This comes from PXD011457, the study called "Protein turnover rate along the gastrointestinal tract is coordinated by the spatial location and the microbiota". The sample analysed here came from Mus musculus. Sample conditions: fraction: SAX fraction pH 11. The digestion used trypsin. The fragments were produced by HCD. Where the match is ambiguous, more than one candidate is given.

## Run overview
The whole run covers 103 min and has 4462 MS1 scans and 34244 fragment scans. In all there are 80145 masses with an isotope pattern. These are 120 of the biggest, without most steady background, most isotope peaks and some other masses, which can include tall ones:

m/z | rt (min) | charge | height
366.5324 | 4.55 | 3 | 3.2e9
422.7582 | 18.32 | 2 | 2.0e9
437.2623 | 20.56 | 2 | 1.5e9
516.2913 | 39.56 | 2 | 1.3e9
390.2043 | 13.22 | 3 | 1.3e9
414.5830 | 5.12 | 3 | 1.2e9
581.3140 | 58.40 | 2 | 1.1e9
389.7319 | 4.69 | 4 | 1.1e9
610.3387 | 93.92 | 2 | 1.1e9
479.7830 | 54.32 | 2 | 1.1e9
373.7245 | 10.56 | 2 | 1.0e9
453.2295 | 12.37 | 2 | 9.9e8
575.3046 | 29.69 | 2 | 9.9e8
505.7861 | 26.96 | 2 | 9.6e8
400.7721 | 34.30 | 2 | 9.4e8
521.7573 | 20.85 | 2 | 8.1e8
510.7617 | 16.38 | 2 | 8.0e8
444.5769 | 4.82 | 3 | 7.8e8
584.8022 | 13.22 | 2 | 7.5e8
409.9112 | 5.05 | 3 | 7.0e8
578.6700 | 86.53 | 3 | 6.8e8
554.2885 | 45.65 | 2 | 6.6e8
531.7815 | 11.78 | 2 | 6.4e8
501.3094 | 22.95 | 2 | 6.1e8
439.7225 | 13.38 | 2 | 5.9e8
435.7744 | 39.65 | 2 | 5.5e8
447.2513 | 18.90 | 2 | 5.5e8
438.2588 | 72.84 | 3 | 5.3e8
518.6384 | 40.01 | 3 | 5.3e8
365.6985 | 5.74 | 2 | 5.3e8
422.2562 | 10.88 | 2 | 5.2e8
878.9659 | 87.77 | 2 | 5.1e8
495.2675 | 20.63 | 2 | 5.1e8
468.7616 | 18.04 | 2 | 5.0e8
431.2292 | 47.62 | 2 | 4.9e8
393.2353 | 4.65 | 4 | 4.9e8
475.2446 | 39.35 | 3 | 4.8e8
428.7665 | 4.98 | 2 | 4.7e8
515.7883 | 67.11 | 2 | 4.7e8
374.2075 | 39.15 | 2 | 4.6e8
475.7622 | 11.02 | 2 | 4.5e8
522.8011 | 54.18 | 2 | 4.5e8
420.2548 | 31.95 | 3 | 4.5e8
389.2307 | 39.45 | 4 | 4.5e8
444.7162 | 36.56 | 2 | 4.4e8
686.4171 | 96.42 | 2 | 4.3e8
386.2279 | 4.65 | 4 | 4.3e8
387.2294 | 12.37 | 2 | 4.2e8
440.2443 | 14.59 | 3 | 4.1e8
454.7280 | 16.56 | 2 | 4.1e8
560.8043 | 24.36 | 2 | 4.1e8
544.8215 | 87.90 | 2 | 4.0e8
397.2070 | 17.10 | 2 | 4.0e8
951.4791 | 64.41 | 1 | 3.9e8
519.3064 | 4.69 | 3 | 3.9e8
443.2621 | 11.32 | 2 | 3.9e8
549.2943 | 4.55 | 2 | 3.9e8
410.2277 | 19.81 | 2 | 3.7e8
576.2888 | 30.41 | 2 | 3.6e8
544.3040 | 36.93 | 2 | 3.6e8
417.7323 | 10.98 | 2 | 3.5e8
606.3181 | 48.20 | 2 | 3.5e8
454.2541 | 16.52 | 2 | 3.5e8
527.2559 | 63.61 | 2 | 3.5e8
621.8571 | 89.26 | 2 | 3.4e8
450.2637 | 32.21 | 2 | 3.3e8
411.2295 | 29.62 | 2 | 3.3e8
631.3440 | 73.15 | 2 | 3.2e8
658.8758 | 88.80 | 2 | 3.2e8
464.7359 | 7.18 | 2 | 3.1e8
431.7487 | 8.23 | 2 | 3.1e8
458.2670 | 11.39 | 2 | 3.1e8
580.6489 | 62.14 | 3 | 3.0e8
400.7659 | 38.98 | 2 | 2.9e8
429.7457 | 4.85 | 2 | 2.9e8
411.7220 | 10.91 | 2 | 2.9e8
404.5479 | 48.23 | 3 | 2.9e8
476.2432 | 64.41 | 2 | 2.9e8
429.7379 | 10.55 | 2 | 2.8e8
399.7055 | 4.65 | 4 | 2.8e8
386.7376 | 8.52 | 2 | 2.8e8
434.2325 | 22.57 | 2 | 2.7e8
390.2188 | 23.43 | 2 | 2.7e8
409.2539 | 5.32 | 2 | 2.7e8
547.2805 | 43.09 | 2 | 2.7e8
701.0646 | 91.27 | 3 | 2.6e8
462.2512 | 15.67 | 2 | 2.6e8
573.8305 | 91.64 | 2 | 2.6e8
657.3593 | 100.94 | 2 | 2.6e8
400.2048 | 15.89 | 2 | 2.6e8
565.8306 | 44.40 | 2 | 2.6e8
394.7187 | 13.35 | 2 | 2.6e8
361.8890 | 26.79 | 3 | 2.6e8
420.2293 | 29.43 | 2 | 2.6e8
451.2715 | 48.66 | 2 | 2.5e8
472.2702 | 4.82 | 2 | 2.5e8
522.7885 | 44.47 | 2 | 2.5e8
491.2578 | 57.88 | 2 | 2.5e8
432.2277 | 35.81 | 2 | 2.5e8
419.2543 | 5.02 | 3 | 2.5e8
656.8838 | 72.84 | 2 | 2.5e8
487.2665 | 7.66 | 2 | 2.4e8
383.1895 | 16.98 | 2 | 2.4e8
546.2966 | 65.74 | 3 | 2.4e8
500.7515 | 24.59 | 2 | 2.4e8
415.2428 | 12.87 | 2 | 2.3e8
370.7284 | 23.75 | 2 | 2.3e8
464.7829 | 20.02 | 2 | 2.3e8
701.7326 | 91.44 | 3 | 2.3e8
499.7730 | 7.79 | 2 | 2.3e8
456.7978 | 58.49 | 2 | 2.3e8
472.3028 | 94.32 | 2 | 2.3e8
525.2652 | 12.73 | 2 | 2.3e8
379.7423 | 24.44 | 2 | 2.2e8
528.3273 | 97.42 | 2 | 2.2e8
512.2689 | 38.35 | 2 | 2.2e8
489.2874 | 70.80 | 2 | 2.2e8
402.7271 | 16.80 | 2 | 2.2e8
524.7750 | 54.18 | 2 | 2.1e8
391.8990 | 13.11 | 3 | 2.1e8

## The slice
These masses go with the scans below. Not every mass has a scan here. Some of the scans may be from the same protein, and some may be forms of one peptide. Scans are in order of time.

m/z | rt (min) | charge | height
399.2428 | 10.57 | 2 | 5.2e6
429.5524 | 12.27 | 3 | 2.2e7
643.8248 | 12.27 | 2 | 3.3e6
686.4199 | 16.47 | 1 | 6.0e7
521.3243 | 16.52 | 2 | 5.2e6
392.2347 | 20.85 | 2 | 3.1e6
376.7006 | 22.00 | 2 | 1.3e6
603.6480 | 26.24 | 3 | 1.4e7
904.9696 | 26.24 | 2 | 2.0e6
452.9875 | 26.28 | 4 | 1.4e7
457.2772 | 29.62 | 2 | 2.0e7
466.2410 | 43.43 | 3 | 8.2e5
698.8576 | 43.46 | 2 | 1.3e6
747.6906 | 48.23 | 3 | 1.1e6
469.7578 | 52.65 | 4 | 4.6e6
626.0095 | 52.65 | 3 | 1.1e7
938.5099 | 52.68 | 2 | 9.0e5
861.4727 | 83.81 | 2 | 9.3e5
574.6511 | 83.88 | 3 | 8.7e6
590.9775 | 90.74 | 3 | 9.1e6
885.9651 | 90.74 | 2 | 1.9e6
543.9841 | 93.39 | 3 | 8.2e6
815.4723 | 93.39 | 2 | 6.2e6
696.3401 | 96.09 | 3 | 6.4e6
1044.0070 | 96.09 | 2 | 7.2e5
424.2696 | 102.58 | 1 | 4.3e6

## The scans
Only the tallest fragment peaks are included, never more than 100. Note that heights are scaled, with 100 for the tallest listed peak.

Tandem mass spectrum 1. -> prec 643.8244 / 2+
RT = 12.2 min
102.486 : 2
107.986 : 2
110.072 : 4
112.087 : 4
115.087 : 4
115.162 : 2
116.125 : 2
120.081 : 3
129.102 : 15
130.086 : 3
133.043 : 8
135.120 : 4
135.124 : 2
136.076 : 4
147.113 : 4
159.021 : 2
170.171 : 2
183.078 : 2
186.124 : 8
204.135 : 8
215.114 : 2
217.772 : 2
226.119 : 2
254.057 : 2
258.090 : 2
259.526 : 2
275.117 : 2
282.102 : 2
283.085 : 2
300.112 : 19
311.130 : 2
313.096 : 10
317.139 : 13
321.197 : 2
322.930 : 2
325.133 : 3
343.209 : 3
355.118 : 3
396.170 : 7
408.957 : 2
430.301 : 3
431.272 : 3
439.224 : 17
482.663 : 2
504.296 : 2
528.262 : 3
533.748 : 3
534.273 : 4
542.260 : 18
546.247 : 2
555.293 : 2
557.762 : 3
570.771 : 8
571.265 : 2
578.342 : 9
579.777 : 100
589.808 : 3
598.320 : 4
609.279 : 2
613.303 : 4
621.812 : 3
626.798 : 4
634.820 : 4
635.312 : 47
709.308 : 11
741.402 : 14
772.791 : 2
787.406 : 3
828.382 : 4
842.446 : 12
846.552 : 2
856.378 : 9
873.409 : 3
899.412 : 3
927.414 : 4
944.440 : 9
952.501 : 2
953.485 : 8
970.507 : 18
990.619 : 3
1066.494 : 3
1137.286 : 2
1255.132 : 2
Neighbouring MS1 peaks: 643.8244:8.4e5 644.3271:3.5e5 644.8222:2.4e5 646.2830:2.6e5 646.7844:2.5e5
Call: C(cam)RQTYFARGK
Estimated probability: 99%
Annotated peaks:
immonium R-NH3: 112.087
immonium F: 120.081
y1-H2O: 129.102
y1-NH3: 130.086
a1: 133.043
immonium Y: 136.076
y1: 147.113
y2-H2O: 186.124
y2: 204.135
b2-NH3: 300.112
b2: 317.139
y3-NH3: 343.209
y4: 431.272
b8-NH3 2+: 533.748
b8 2+: 542.260
b4: 546.247
y9-NH3 2+: 555.293
b9 2+: 570.771
y5: 578.342
p-H2O 2+: 634.820
p-NH3 2+: 635.312
b5: 709.308
y6: 741.402
a6: 828.382
y7: 842.446
b6: 856.378
a7: 899.412
b7: 927.414
y8-H2O: 952.501
y8-NH3: 953.485
y8: 970.507
b8-NH3: 1066.494

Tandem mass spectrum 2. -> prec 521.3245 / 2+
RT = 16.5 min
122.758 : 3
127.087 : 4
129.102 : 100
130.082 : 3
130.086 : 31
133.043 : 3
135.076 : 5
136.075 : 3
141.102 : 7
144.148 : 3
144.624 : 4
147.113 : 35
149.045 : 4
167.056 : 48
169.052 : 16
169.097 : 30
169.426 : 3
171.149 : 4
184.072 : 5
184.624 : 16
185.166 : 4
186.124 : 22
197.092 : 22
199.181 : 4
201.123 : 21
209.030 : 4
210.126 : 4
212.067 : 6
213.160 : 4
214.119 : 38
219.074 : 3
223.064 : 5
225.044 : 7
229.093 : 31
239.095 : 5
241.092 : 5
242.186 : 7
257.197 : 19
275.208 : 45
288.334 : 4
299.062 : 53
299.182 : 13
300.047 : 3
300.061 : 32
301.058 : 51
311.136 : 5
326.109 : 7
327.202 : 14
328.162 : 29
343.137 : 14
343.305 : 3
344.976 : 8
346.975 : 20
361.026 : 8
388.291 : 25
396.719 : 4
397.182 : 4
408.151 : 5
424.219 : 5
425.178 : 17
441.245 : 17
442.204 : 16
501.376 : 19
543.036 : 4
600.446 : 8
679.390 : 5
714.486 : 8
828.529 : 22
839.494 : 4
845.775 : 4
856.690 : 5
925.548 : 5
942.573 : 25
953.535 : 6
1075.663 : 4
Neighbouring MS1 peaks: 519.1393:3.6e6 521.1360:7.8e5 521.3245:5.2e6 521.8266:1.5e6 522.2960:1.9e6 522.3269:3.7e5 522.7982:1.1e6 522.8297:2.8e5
Call: VNNNVLIKK
Estimated probability: 99%
Annotated peaks:
y1-H2O: 129.102
y1-NH3: 130.086
y1: 147.113
a2: 186.124
b2-NH3: 197.092
b2: 214.119
y2-H2O: 257.197
y2: 275.208
b3-NH3: 311.136
internal NVL: 327.202
b3: 328.162
internal NNN: 343.137
y3: 388.291
b4-NH3: 425.178
internal NNVL: 441.245
b4: 442.204
y4: 501.376
y5: 600.446
y6: 714.486
y7: 828.529
y8-NH3: 925.548
y8: 942.573

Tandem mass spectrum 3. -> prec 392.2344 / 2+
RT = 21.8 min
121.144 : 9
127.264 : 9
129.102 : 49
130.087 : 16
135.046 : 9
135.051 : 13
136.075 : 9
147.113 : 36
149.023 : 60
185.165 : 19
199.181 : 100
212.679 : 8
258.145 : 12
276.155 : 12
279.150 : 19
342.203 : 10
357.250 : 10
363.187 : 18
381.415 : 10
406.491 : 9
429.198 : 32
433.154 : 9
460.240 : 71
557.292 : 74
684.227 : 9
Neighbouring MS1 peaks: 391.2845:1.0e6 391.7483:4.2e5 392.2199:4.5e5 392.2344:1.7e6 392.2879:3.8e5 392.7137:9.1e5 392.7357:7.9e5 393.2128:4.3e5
Call: LLPPSEK
Estimated probability: 99%
Annotated peaks:
y1-H2O: 129.102
y1-NH3: 130.087
y1: 147.113
a2: 199.181
y2-H2O: 258.145
y2: 276.155
y5 2+: 279.150
y3: 363.187
y4: 460.240
y5: 557.292

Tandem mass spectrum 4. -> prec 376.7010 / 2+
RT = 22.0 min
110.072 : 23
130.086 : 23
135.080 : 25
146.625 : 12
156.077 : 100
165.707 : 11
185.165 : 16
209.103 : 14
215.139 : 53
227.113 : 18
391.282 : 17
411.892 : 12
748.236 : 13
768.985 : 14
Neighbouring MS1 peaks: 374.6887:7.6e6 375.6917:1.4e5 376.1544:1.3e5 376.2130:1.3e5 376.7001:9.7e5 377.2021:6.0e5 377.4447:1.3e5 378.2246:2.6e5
Call: LESPVAH
Estimated probability: 35%
Next best: something else [65%]
Annotated peaks:
immonium H: 110.072
y1: 156.077
y2-H2O: 209.103
a2: 215.139
y2: 227.113

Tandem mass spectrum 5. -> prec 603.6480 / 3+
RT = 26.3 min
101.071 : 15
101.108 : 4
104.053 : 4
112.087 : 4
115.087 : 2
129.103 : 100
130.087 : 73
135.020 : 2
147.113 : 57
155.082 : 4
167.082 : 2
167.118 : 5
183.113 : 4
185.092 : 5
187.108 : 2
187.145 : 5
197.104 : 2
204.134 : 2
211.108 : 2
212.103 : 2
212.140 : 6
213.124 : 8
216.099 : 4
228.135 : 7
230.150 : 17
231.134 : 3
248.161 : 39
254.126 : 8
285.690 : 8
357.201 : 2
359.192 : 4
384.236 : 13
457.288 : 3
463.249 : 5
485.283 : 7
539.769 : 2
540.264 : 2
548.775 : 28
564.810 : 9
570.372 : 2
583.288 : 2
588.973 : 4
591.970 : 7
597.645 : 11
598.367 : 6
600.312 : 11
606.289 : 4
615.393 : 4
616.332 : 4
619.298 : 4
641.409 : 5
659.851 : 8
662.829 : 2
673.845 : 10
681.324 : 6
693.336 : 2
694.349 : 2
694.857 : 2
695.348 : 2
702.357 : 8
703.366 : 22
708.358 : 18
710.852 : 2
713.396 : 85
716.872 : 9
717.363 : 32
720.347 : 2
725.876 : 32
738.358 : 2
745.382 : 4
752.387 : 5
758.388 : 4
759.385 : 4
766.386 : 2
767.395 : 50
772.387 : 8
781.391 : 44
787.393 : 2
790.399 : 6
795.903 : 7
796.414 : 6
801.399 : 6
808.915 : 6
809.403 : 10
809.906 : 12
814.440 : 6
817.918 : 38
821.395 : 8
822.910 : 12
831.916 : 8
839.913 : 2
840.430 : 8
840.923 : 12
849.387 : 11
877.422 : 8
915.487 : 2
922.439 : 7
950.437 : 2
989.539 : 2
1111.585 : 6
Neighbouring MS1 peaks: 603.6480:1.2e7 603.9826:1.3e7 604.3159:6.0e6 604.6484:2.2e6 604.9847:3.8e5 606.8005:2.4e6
Call: INRTLDTTGRMSSQTK
Estimated probability: 99%
Annotated peaks:
immonium Q: 101.071
immonium K: 101.108
immonium M: 104.053
immonium R-NH3: 112.087
y1-H2O: 129.103
y1-NH3: 130.087
y1: 147.113
b2-NH3: 211.108
internal SQ: 216.099
b2: 228.135
y2-H2O: 230.150
y2-NH3: 231.134
y2: 248.161
b6 2+: 357.201
y3-NH3: 359.192
b3: 384.236
a4: 457.288
y4: 463.249
b4: 485.283
y10-H2O 2+: 539.769
y10-NH3 2+: 540.264
y10 2+: 548.775
b10 2+: 564.810
a5: 570.372
p-H2O 3+: 597.645
b5: 598.367
y11 2+: 606.289
y12 2+: 662.829
b12 2+: 673.845
y6: 681.324
b13-H2O 2+: 708.358
b6: 713.396
b13 2+: 717.363
b14-H2O 2+: 772.387
b14 2+: 781.391
b7: 814.440
b15-H2O 2+: 822.910
b15 2+: 831.916
y15-NH3 2+: 839.913
y8-NH3: 877.422
b8: 915.487
b10-NH3: 1111.585

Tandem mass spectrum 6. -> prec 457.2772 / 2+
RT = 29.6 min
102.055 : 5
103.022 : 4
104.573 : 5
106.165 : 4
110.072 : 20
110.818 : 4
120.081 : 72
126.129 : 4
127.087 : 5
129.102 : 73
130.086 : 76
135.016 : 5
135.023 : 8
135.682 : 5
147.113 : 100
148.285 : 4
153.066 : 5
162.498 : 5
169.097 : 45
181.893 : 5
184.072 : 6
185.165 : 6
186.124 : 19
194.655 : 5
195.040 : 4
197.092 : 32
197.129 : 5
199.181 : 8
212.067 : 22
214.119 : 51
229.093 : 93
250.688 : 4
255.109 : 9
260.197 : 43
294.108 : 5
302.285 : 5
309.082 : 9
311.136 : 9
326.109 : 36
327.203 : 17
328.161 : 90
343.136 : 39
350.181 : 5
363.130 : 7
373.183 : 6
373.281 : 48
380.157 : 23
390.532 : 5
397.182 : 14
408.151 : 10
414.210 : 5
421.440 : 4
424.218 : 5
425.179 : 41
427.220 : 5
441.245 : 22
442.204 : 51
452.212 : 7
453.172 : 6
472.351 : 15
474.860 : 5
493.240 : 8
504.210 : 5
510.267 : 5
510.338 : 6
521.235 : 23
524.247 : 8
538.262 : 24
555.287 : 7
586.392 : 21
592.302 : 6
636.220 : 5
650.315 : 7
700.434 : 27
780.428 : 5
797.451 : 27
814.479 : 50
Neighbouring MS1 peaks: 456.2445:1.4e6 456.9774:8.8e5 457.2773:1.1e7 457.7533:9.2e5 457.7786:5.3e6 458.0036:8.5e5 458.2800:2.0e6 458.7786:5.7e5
Compared with scan 2, the neutral mass is about 128.09 Da lighter. Recurring here: that scan's b2, b3, b4 and y1. Moved by the same mass: scan 2's y3 to 260.197 (y2 here), y4 to 373.281 (y3 here), y5 to 472.351 (y4 here), y6 to 586.392 (y5 here), y7 to 700.434 (y6 here).
Call: VNNNVLIK
Estimated probability: 99%
Annotated peaks:
y1-H2O: 129.102
y1-NH3: 130.086
y1: 147.113
a2: 186.124
b2-NH3: 197.092
b2: 214.119
internal NN: 229.093
y2: 260.197
b3-NH3: 311.136
internal NVL: 327.203
b3: 328.161
internal NNN: 343.136
y3: 373.281
a4: 414.210
b4-NH3: 425.179
internal NNVL: 441.245
b4: 442.204
y4: 472.351
b5-NH3: 524.247
y5: 586.392
y6: 700.434
y7-NH3: 797.451
y7: 814.479

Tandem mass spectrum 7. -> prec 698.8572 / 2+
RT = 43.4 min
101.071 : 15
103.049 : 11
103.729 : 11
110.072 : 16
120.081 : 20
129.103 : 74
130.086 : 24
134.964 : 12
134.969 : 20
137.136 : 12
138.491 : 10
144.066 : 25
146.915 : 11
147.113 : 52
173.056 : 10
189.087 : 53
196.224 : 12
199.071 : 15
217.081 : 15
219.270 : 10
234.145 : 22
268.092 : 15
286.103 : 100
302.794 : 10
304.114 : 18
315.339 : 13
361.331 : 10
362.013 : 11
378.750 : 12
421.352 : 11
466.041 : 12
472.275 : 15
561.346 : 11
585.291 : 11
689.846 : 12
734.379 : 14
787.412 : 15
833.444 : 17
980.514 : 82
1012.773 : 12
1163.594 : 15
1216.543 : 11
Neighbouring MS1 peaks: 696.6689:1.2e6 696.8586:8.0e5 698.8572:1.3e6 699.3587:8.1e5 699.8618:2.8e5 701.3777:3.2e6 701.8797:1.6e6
Call: DTSLFVREGASSK
Estimated probability: 99%
Annotated peaks:
immonium F: 120.081
y1-H2O: 129.103
y1-NH3: 130.086
y1: 147.113
a2: 189.087
b2-H2O: 199.071
b2: 217.081
y2: 234.145
b3-H2O: 286.103
b3: 304.114
p-H2O 2+: 689.846
y7: 734.379
y8: 833.444
y9: 980.514
y11-NH3: 1163.594

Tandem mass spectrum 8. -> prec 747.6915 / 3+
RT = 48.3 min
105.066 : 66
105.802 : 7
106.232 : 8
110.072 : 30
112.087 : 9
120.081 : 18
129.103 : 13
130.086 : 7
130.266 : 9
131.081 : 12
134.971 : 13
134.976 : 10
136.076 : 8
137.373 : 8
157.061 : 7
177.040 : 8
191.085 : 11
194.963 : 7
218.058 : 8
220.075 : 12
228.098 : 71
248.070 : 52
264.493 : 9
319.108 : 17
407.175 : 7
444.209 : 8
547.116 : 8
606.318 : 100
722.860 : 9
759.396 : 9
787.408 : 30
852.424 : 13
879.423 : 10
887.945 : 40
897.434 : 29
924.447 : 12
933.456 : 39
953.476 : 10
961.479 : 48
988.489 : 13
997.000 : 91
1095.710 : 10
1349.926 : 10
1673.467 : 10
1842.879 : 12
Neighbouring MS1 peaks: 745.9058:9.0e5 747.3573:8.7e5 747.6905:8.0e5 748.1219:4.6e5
Call: SC(cam)AFAMGHLVRTSRDSSTEK with an M+1 precursor
Estimated probability: 60%
Next best: something else [40%]
Annotated peaks:
immonium H: 110.072
immonium R-NH3: 112.087
immonium F: 120.081
y1-H2O: 129.103
y1-NH3: 130.086
a2: 220.075
b2: 248.070
b3: 319.108
internal FAMG: 407.175
y15 2+: 852.424
y16-NH3 2+: 879.423
y16 2+: 887.945
y17 2+: 961.479
y18-NH3 2+: 988.489
y18 2+: 997.000

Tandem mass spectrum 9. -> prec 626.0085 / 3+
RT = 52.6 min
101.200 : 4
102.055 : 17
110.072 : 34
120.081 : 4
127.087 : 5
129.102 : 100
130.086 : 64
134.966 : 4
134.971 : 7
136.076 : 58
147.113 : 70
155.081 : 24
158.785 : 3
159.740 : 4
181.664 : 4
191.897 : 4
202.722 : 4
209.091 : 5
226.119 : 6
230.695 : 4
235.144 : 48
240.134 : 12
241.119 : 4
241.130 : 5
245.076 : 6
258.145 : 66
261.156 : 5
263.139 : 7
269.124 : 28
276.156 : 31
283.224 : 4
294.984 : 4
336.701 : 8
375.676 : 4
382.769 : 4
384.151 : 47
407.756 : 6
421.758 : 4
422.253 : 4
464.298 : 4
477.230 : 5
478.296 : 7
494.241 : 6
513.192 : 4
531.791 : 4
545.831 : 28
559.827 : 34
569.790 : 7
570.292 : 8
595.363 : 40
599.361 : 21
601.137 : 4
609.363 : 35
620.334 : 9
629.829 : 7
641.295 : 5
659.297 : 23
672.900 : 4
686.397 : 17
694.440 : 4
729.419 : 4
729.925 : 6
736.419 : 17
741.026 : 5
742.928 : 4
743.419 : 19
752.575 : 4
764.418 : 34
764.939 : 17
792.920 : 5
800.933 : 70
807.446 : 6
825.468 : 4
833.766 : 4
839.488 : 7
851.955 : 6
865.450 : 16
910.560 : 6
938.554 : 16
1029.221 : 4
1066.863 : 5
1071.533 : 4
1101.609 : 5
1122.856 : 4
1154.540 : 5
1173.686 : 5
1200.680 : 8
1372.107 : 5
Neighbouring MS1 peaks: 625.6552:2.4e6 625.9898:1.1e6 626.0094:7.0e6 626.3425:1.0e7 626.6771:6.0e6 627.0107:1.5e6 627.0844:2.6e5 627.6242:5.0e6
Call: YVPRRAVLYVPGNDEK
Estimated probability: 99%
Annotated peaks:
immonium E: 102.055
internal PG-CO: 127.087
y1-H2O: 129.102
y1-NH3: 130.086
immonium Y: 136.076
y1: 147.113
internal PG: 155.081
a2: 235.144
internal DE: 245.076
y2-H2O: 258.145
b2: 263.139
internal PGN: 269.124
y2: 276.156
b5 2+: 336.701
internal PGND: 384.151
b7 2+: 421.758
b8 2+: 478.296
internal PGNDE: 513.192
b9 2+: 559.827
b10 2+: 609.363
p-NH3 3+: 620.334
y6-H2O: 641.295
y6: 659.297
b12 2+: 686.397
b14 2+: 800.933
y14 2+: 807.446
b7-NH3: 825.468
b15 2+: 865.450
b8-NH3: 938.554
b9-NH3: 1101.609
b10-NH3: 1200.680

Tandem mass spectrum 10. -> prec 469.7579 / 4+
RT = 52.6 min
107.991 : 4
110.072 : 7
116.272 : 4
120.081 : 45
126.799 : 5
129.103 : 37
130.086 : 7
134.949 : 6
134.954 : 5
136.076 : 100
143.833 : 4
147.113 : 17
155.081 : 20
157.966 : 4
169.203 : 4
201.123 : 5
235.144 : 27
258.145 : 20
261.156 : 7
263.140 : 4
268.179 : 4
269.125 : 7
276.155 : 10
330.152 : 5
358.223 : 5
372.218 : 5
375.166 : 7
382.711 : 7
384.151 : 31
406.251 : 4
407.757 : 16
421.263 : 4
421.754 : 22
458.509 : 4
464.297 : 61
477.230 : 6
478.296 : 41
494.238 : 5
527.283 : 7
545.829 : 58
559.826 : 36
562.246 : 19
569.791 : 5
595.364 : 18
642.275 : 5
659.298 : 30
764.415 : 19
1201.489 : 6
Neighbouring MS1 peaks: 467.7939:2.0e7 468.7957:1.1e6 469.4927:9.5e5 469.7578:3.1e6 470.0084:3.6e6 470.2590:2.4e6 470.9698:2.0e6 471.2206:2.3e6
The same neutral mass as scan 9, in a different charge state and at about the same time. Recurring here: scan 9's b2, b7 2+, b8 2+, b9 2+, y1, y2 and y6.
Call: YVPRRAVLYVPGNDEK
Estimated probability: 99%
Annotated peaks:
y1-H2O: 129.103
y1-NH3: 130.086
immonium Y: 136.076
y1: 147.113
internal PG: 155.081
a2: 235.144
y2-H2O: 258.145
b2: 263.140
internal PGN: 269.125
y2: 276.155
y6 2+: 330.152
b6 2+: 372.218
internal PGND: 384.151
b7 2+: 421.754
b8 2+: 478.296
b9 2+: 559.826
y5: 562.246
y6-NH3: 642.275
y6: 659.298

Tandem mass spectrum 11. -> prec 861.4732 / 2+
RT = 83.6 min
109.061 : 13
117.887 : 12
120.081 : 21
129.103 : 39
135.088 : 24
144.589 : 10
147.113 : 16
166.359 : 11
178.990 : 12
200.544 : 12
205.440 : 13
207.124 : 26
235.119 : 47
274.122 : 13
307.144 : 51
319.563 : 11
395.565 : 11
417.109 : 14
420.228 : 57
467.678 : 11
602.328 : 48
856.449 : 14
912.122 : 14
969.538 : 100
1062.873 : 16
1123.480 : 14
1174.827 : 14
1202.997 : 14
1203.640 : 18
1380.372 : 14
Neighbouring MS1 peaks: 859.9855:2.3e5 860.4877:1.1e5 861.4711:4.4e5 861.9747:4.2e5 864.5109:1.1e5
Call: ESLADRALLPHVLC(cam)K
Estimated probability: 90%
Annotated peaks:
y1-H2O: 129.103
y1: 147.113
internal PH-CO: 207.124
internal PH: 235.119
internal LC(cam): 274.122
y2: 307.144
y3: 420.228
b11 2+: 602.328
b8: 856.449
b9: 969.538
b11: 1203.640

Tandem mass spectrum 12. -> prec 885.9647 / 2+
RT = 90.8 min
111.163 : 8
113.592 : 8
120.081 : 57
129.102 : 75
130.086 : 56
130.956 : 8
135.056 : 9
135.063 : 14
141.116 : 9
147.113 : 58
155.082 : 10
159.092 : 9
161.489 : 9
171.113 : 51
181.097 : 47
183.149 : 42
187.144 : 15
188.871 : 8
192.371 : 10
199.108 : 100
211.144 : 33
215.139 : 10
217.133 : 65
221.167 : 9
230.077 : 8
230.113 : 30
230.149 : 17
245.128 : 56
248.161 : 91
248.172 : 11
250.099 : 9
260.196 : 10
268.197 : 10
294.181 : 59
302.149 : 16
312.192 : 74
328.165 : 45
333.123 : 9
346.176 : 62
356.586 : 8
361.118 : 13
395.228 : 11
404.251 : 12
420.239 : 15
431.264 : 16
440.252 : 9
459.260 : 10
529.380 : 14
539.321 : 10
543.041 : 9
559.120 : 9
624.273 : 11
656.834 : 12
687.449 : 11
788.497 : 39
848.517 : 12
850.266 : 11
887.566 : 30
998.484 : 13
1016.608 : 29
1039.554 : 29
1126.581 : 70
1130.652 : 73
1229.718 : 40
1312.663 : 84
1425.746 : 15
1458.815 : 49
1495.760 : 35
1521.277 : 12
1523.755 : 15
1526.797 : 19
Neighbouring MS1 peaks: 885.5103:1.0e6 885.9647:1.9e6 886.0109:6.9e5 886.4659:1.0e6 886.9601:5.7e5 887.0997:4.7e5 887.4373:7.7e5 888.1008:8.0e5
Call: FPTLWSGARSTYGVTK
Estimated probability: 99%
Annotated peaks:
immonium F: 120.081
y1-H2O: 129.102
y1-NH3: 130.086
y1: 147.113
immonium W: 159.092
a2: 217.133
y2-H2O: 230.149
b2: 245.128
y2: 248.161
internal PTL-H2O: 294.181
internal PTL: 312.192
b3-H2O: 328.165
b3: 346.176
y4: 404.251
a4: 431.264
b4: 459.260
y12 2+: 656.834
y10: 1039.554
y11: 1126.581
y12: 1312.663
y13: 1425.746
a14: 1495.760
b14: 1523.755
y14: 1526.797

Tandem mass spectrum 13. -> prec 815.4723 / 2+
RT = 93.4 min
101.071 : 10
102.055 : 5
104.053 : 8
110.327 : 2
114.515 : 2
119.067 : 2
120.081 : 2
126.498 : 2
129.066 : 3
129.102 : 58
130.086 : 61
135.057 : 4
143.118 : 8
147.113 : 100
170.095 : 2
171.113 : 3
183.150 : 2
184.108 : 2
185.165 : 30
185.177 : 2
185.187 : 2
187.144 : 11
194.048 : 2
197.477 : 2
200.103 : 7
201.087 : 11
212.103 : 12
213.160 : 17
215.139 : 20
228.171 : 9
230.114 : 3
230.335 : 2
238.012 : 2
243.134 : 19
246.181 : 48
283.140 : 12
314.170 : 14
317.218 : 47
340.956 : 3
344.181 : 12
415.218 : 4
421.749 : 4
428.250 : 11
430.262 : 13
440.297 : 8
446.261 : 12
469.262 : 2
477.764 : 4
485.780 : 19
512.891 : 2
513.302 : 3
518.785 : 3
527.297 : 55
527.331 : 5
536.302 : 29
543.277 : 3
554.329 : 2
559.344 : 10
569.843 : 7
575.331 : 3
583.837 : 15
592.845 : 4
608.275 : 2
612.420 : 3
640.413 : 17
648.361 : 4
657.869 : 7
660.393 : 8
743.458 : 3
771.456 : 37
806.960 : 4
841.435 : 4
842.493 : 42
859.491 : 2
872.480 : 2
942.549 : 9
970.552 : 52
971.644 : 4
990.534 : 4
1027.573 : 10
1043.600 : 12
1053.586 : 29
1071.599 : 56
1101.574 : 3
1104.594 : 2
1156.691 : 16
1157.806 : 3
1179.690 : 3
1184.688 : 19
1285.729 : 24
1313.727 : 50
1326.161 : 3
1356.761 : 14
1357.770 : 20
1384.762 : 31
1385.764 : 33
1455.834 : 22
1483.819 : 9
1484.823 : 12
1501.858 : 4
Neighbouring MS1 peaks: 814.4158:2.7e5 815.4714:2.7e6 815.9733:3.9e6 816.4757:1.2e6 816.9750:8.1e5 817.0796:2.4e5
Call: VLARSLMAQTLEAVK
Estimated probability: 99%
Annotated peaks:
immonium Q: 101.071
immonium E: 102.055
immonium M: 104.053
y1-H2O: 129.102
y1-NH3: 130.086
internal AV-CO: 143.118
y1: 147.113
internal AV: 171.113
a2: 185.165
internal TL-CO: 187.144
internal AQ: 200.103
internal EA: 201.087
internal QT-H2O: 212.103
b2: 213.160
internal TL: 215.139
y2-H2O: 228.171
internal QT: 230.114
internal LE: 243.134
y2: 246.181
internal LEA: 314.170
y3: 317.218
internal TLE: 344.181
internal TLEA: 415.218
b8 2+: 421.749
y4-H2O: 428.250
b4: 440.297
y4: 446.261
b9 2+: 485.780
b10-H2O 2+: 527.297
b5: 527.331
b10 2+: 536.302
y5: 559.344
b11-H2O 2+: 583.837
b11 2+: 592.845
a6: 612.420
b6: 640.413
b12-H2O 2+: 648.361
y6: 660.393
a7: 743.458
b7: 771.456
p-NH3 2+: 806.960
b8: 842.493
y8: 859.491
b9: 970.552
y9: 990.534
a10: 1043.600
b10-H2O: 1053.586
b10: 1071.599
a11: 1156.691
b11: 1184.688
a12: 1285.729
b12: 1313.727
a13: 1356.761
a13 isotope: 1357.770
b13: 1384.762
b13 isotope: 1385.764
a14: 1455.834
b14: 1483.819
b14 isotope: 1484.823

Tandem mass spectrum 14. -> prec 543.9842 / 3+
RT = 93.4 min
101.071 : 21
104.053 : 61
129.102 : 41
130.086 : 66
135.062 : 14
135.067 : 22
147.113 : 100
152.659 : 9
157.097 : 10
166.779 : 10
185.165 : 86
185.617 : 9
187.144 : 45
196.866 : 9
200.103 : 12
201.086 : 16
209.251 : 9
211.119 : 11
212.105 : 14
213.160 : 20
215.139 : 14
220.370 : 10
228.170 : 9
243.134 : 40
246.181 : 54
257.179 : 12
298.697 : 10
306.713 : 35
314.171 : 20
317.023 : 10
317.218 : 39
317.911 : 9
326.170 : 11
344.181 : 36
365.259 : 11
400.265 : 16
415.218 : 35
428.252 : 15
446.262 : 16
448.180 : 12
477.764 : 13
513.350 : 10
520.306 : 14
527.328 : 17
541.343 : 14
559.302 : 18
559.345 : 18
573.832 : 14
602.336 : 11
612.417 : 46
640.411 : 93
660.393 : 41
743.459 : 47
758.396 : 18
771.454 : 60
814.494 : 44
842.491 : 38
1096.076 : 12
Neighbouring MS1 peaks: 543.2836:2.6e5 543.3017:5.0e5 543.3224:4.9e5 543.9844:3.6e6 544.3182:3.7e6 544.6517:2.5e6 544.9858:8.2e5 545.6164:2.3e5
Same neutral mass as scan 13, at another charge and at about the same time. Shared peaks include scan 13's b7, b8, y1, y2, y3, y4, y5 and y6.
Call: VLARSLMAQTLEAVK
Estimated probability: 99%
Annotated peaks:
immonium Q: 101.071
immonium M: 104.053
y1-H2O: 129.102
y1-NH3: 130.086
y1: 147.113
a2: 185.165
internal TL-CO: 187.144
internal AQ: 200.103
internal EA: 201.086
b2: 213.160
internal TL: 215.139
y2-H2O: 228.170
internal LE: 243.134
y2: 246.181
internal LEA: 314.171
y3: 317.218
internal TLE-H2O: 326.170
internal TLE: 344.181
internal TLEA: 415.218
y4-H2O: 428.252
y4: 446.262
b5: 527.328
y5: 559.345
a6: 612.417
b6: 640.411
y6: 660.393
a7: 743.459
b7: 771.454
a8: 814.494
b8: 842.491

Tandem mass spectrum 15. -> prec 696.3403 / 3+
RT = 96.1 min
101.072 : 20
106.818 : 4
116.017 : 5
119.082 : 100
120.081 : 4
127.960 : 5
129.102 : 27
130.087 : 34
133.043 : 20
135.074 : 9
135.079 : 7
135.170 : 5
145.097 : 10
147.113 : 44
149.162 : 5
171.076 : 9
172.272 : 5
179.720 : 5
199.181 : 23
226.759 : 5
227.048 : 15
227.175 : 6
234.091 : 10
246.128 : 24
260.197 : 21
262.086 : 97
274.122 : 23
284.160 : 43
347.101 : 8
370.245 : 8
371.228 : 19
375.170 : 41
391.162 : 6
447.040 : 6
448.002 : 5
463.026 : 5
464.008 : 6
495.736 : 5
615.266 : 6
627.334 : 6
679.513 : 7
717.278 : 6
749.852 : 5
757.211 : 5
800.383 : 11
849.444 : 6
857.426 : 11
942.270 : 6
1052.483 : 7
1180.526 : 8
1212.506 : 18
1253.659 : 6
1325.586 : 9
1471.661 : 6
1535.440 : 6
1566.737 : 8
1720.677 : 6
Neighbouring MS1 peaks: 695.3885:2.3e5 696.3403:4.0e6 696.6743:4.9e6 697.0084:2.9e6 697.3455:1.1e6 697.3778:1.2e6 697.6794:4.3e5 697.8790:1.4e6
Call: TC(cam)LIC(cam)ADTFRAGAFDQLK
Estimated probability: 90%
Annotated peaks:
immonium Q: 101.072
immonium F: 120.081
y1-H2O: 129.102
y1-NH3: 130.087
immonium C(cam): 133.043
y1: 147.113
a2: 234.091
y2: 260.197
b2: 262.086
internal C(cam)AD: 347.101
y3-H2O: 370.245
y3-NH3: 371.228
b3: 375.170
internal FDQ: 391.162
y11 2+: 627.334
y14 2+: 800.383
y8: 849.444
y11: 1253.659

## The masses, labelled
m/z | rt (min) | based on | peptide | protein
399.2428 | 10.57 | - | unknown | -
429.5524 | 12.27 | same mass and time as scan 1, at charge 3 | C(cam)RQTYFARGK | Cpt1a
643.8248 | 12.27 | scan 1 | C(cam)RQTYFARGK | Cpt1a
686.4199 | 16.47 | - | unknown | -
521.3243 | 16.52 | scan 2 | VNNNVLIKK | Gdpd1
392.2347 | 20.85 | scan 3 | LLPPSEK | Hnrnpul2
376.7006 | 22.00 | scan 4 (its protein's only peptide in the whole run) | LESPVAH (only a guess) | Syvn1, if the peptide is right (rests on one peptide)
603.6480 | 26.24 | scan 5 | INRTLDTTGRMSSQTK | Cpt1a
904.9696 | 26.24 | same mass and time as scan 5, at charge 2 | INRTLDTTGRMSSQTK | Cpt1a
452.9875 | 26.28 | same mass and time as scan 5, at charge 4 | INRTLDTTGRMSSQTK | Cpt1a
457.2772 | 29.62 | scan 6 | VNNNVLIK | Gdpd1
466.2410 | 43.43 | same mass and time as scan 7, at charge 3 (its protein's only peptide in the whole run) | DTSLFVREGASSK | Samd9l (rests on one peptide)
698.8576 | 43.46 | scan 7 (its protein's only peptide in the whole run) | DTSLFVREGASSK | Samd9l (rests on one peptide)
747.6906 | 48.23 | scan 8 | SC(cam)AFAMGHLVRTSRDSSTEK with an M+1 precursor (uncertain) | Ecpas, if the peptide is right
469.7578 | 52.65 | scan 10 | YVPRRAVLYVPGNDEK | Clybl
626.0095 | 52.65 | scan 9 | YVPRRAVLYVPGNDEK | Clybl
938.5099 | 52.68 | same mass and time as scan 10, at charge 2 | YVPRRAVLYVPGNDEK | Clybl
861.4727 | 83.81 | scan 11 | ESLADRALLPHVLC(cam)K | Hnrnpul2
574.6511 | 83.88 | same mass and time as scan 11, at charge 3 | ESLADRALLPHVLC(cam)K | Hnrnpul2
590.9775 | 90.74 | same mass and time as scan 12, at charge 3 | FPTLWSGARSTYGVTK | Hnrnpul2
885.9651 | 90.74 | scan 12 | FPTLWSGARSTYGVTK | Hnrnpul2
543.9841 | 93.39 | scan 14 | VLARSLMAQTLEAVK | Mrps7
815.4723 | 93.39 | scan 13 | VLARSLMAQTLEAVK | Mrps7
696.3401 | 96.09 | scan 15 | TC(cam)LIC(cam)ADTFRAGAFDQLK | Srp54
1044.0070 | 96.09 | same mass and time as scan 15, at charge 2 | TC(cam)LIC(cam)ADTFRAGAFDQLK | Srp54
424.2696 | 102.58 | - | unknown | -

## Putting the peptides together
- Scans 1 and 5: 2 peptides of Carnitine O-palmitoyltransferase 1, liver isoform (Cpt1a, P97742). These scans cover residues 87-102 and 394-403 of its 773 residues.
- Scans 2 and 6: 2 peptides of Lysophospholipase D GDPD1 (Gdpd1, Q9CRY7). These scans cover residues 154-162 of its 314 residues.
- Scans 3, 11 and 12: 3 peptides of Heterogeneous nuclear ribonucleoprotein U-like protein 2 (Hnrnpul2, Q00PI9). These scans cover residues 272-287, 390-404 and 630-636 of its 745 residues.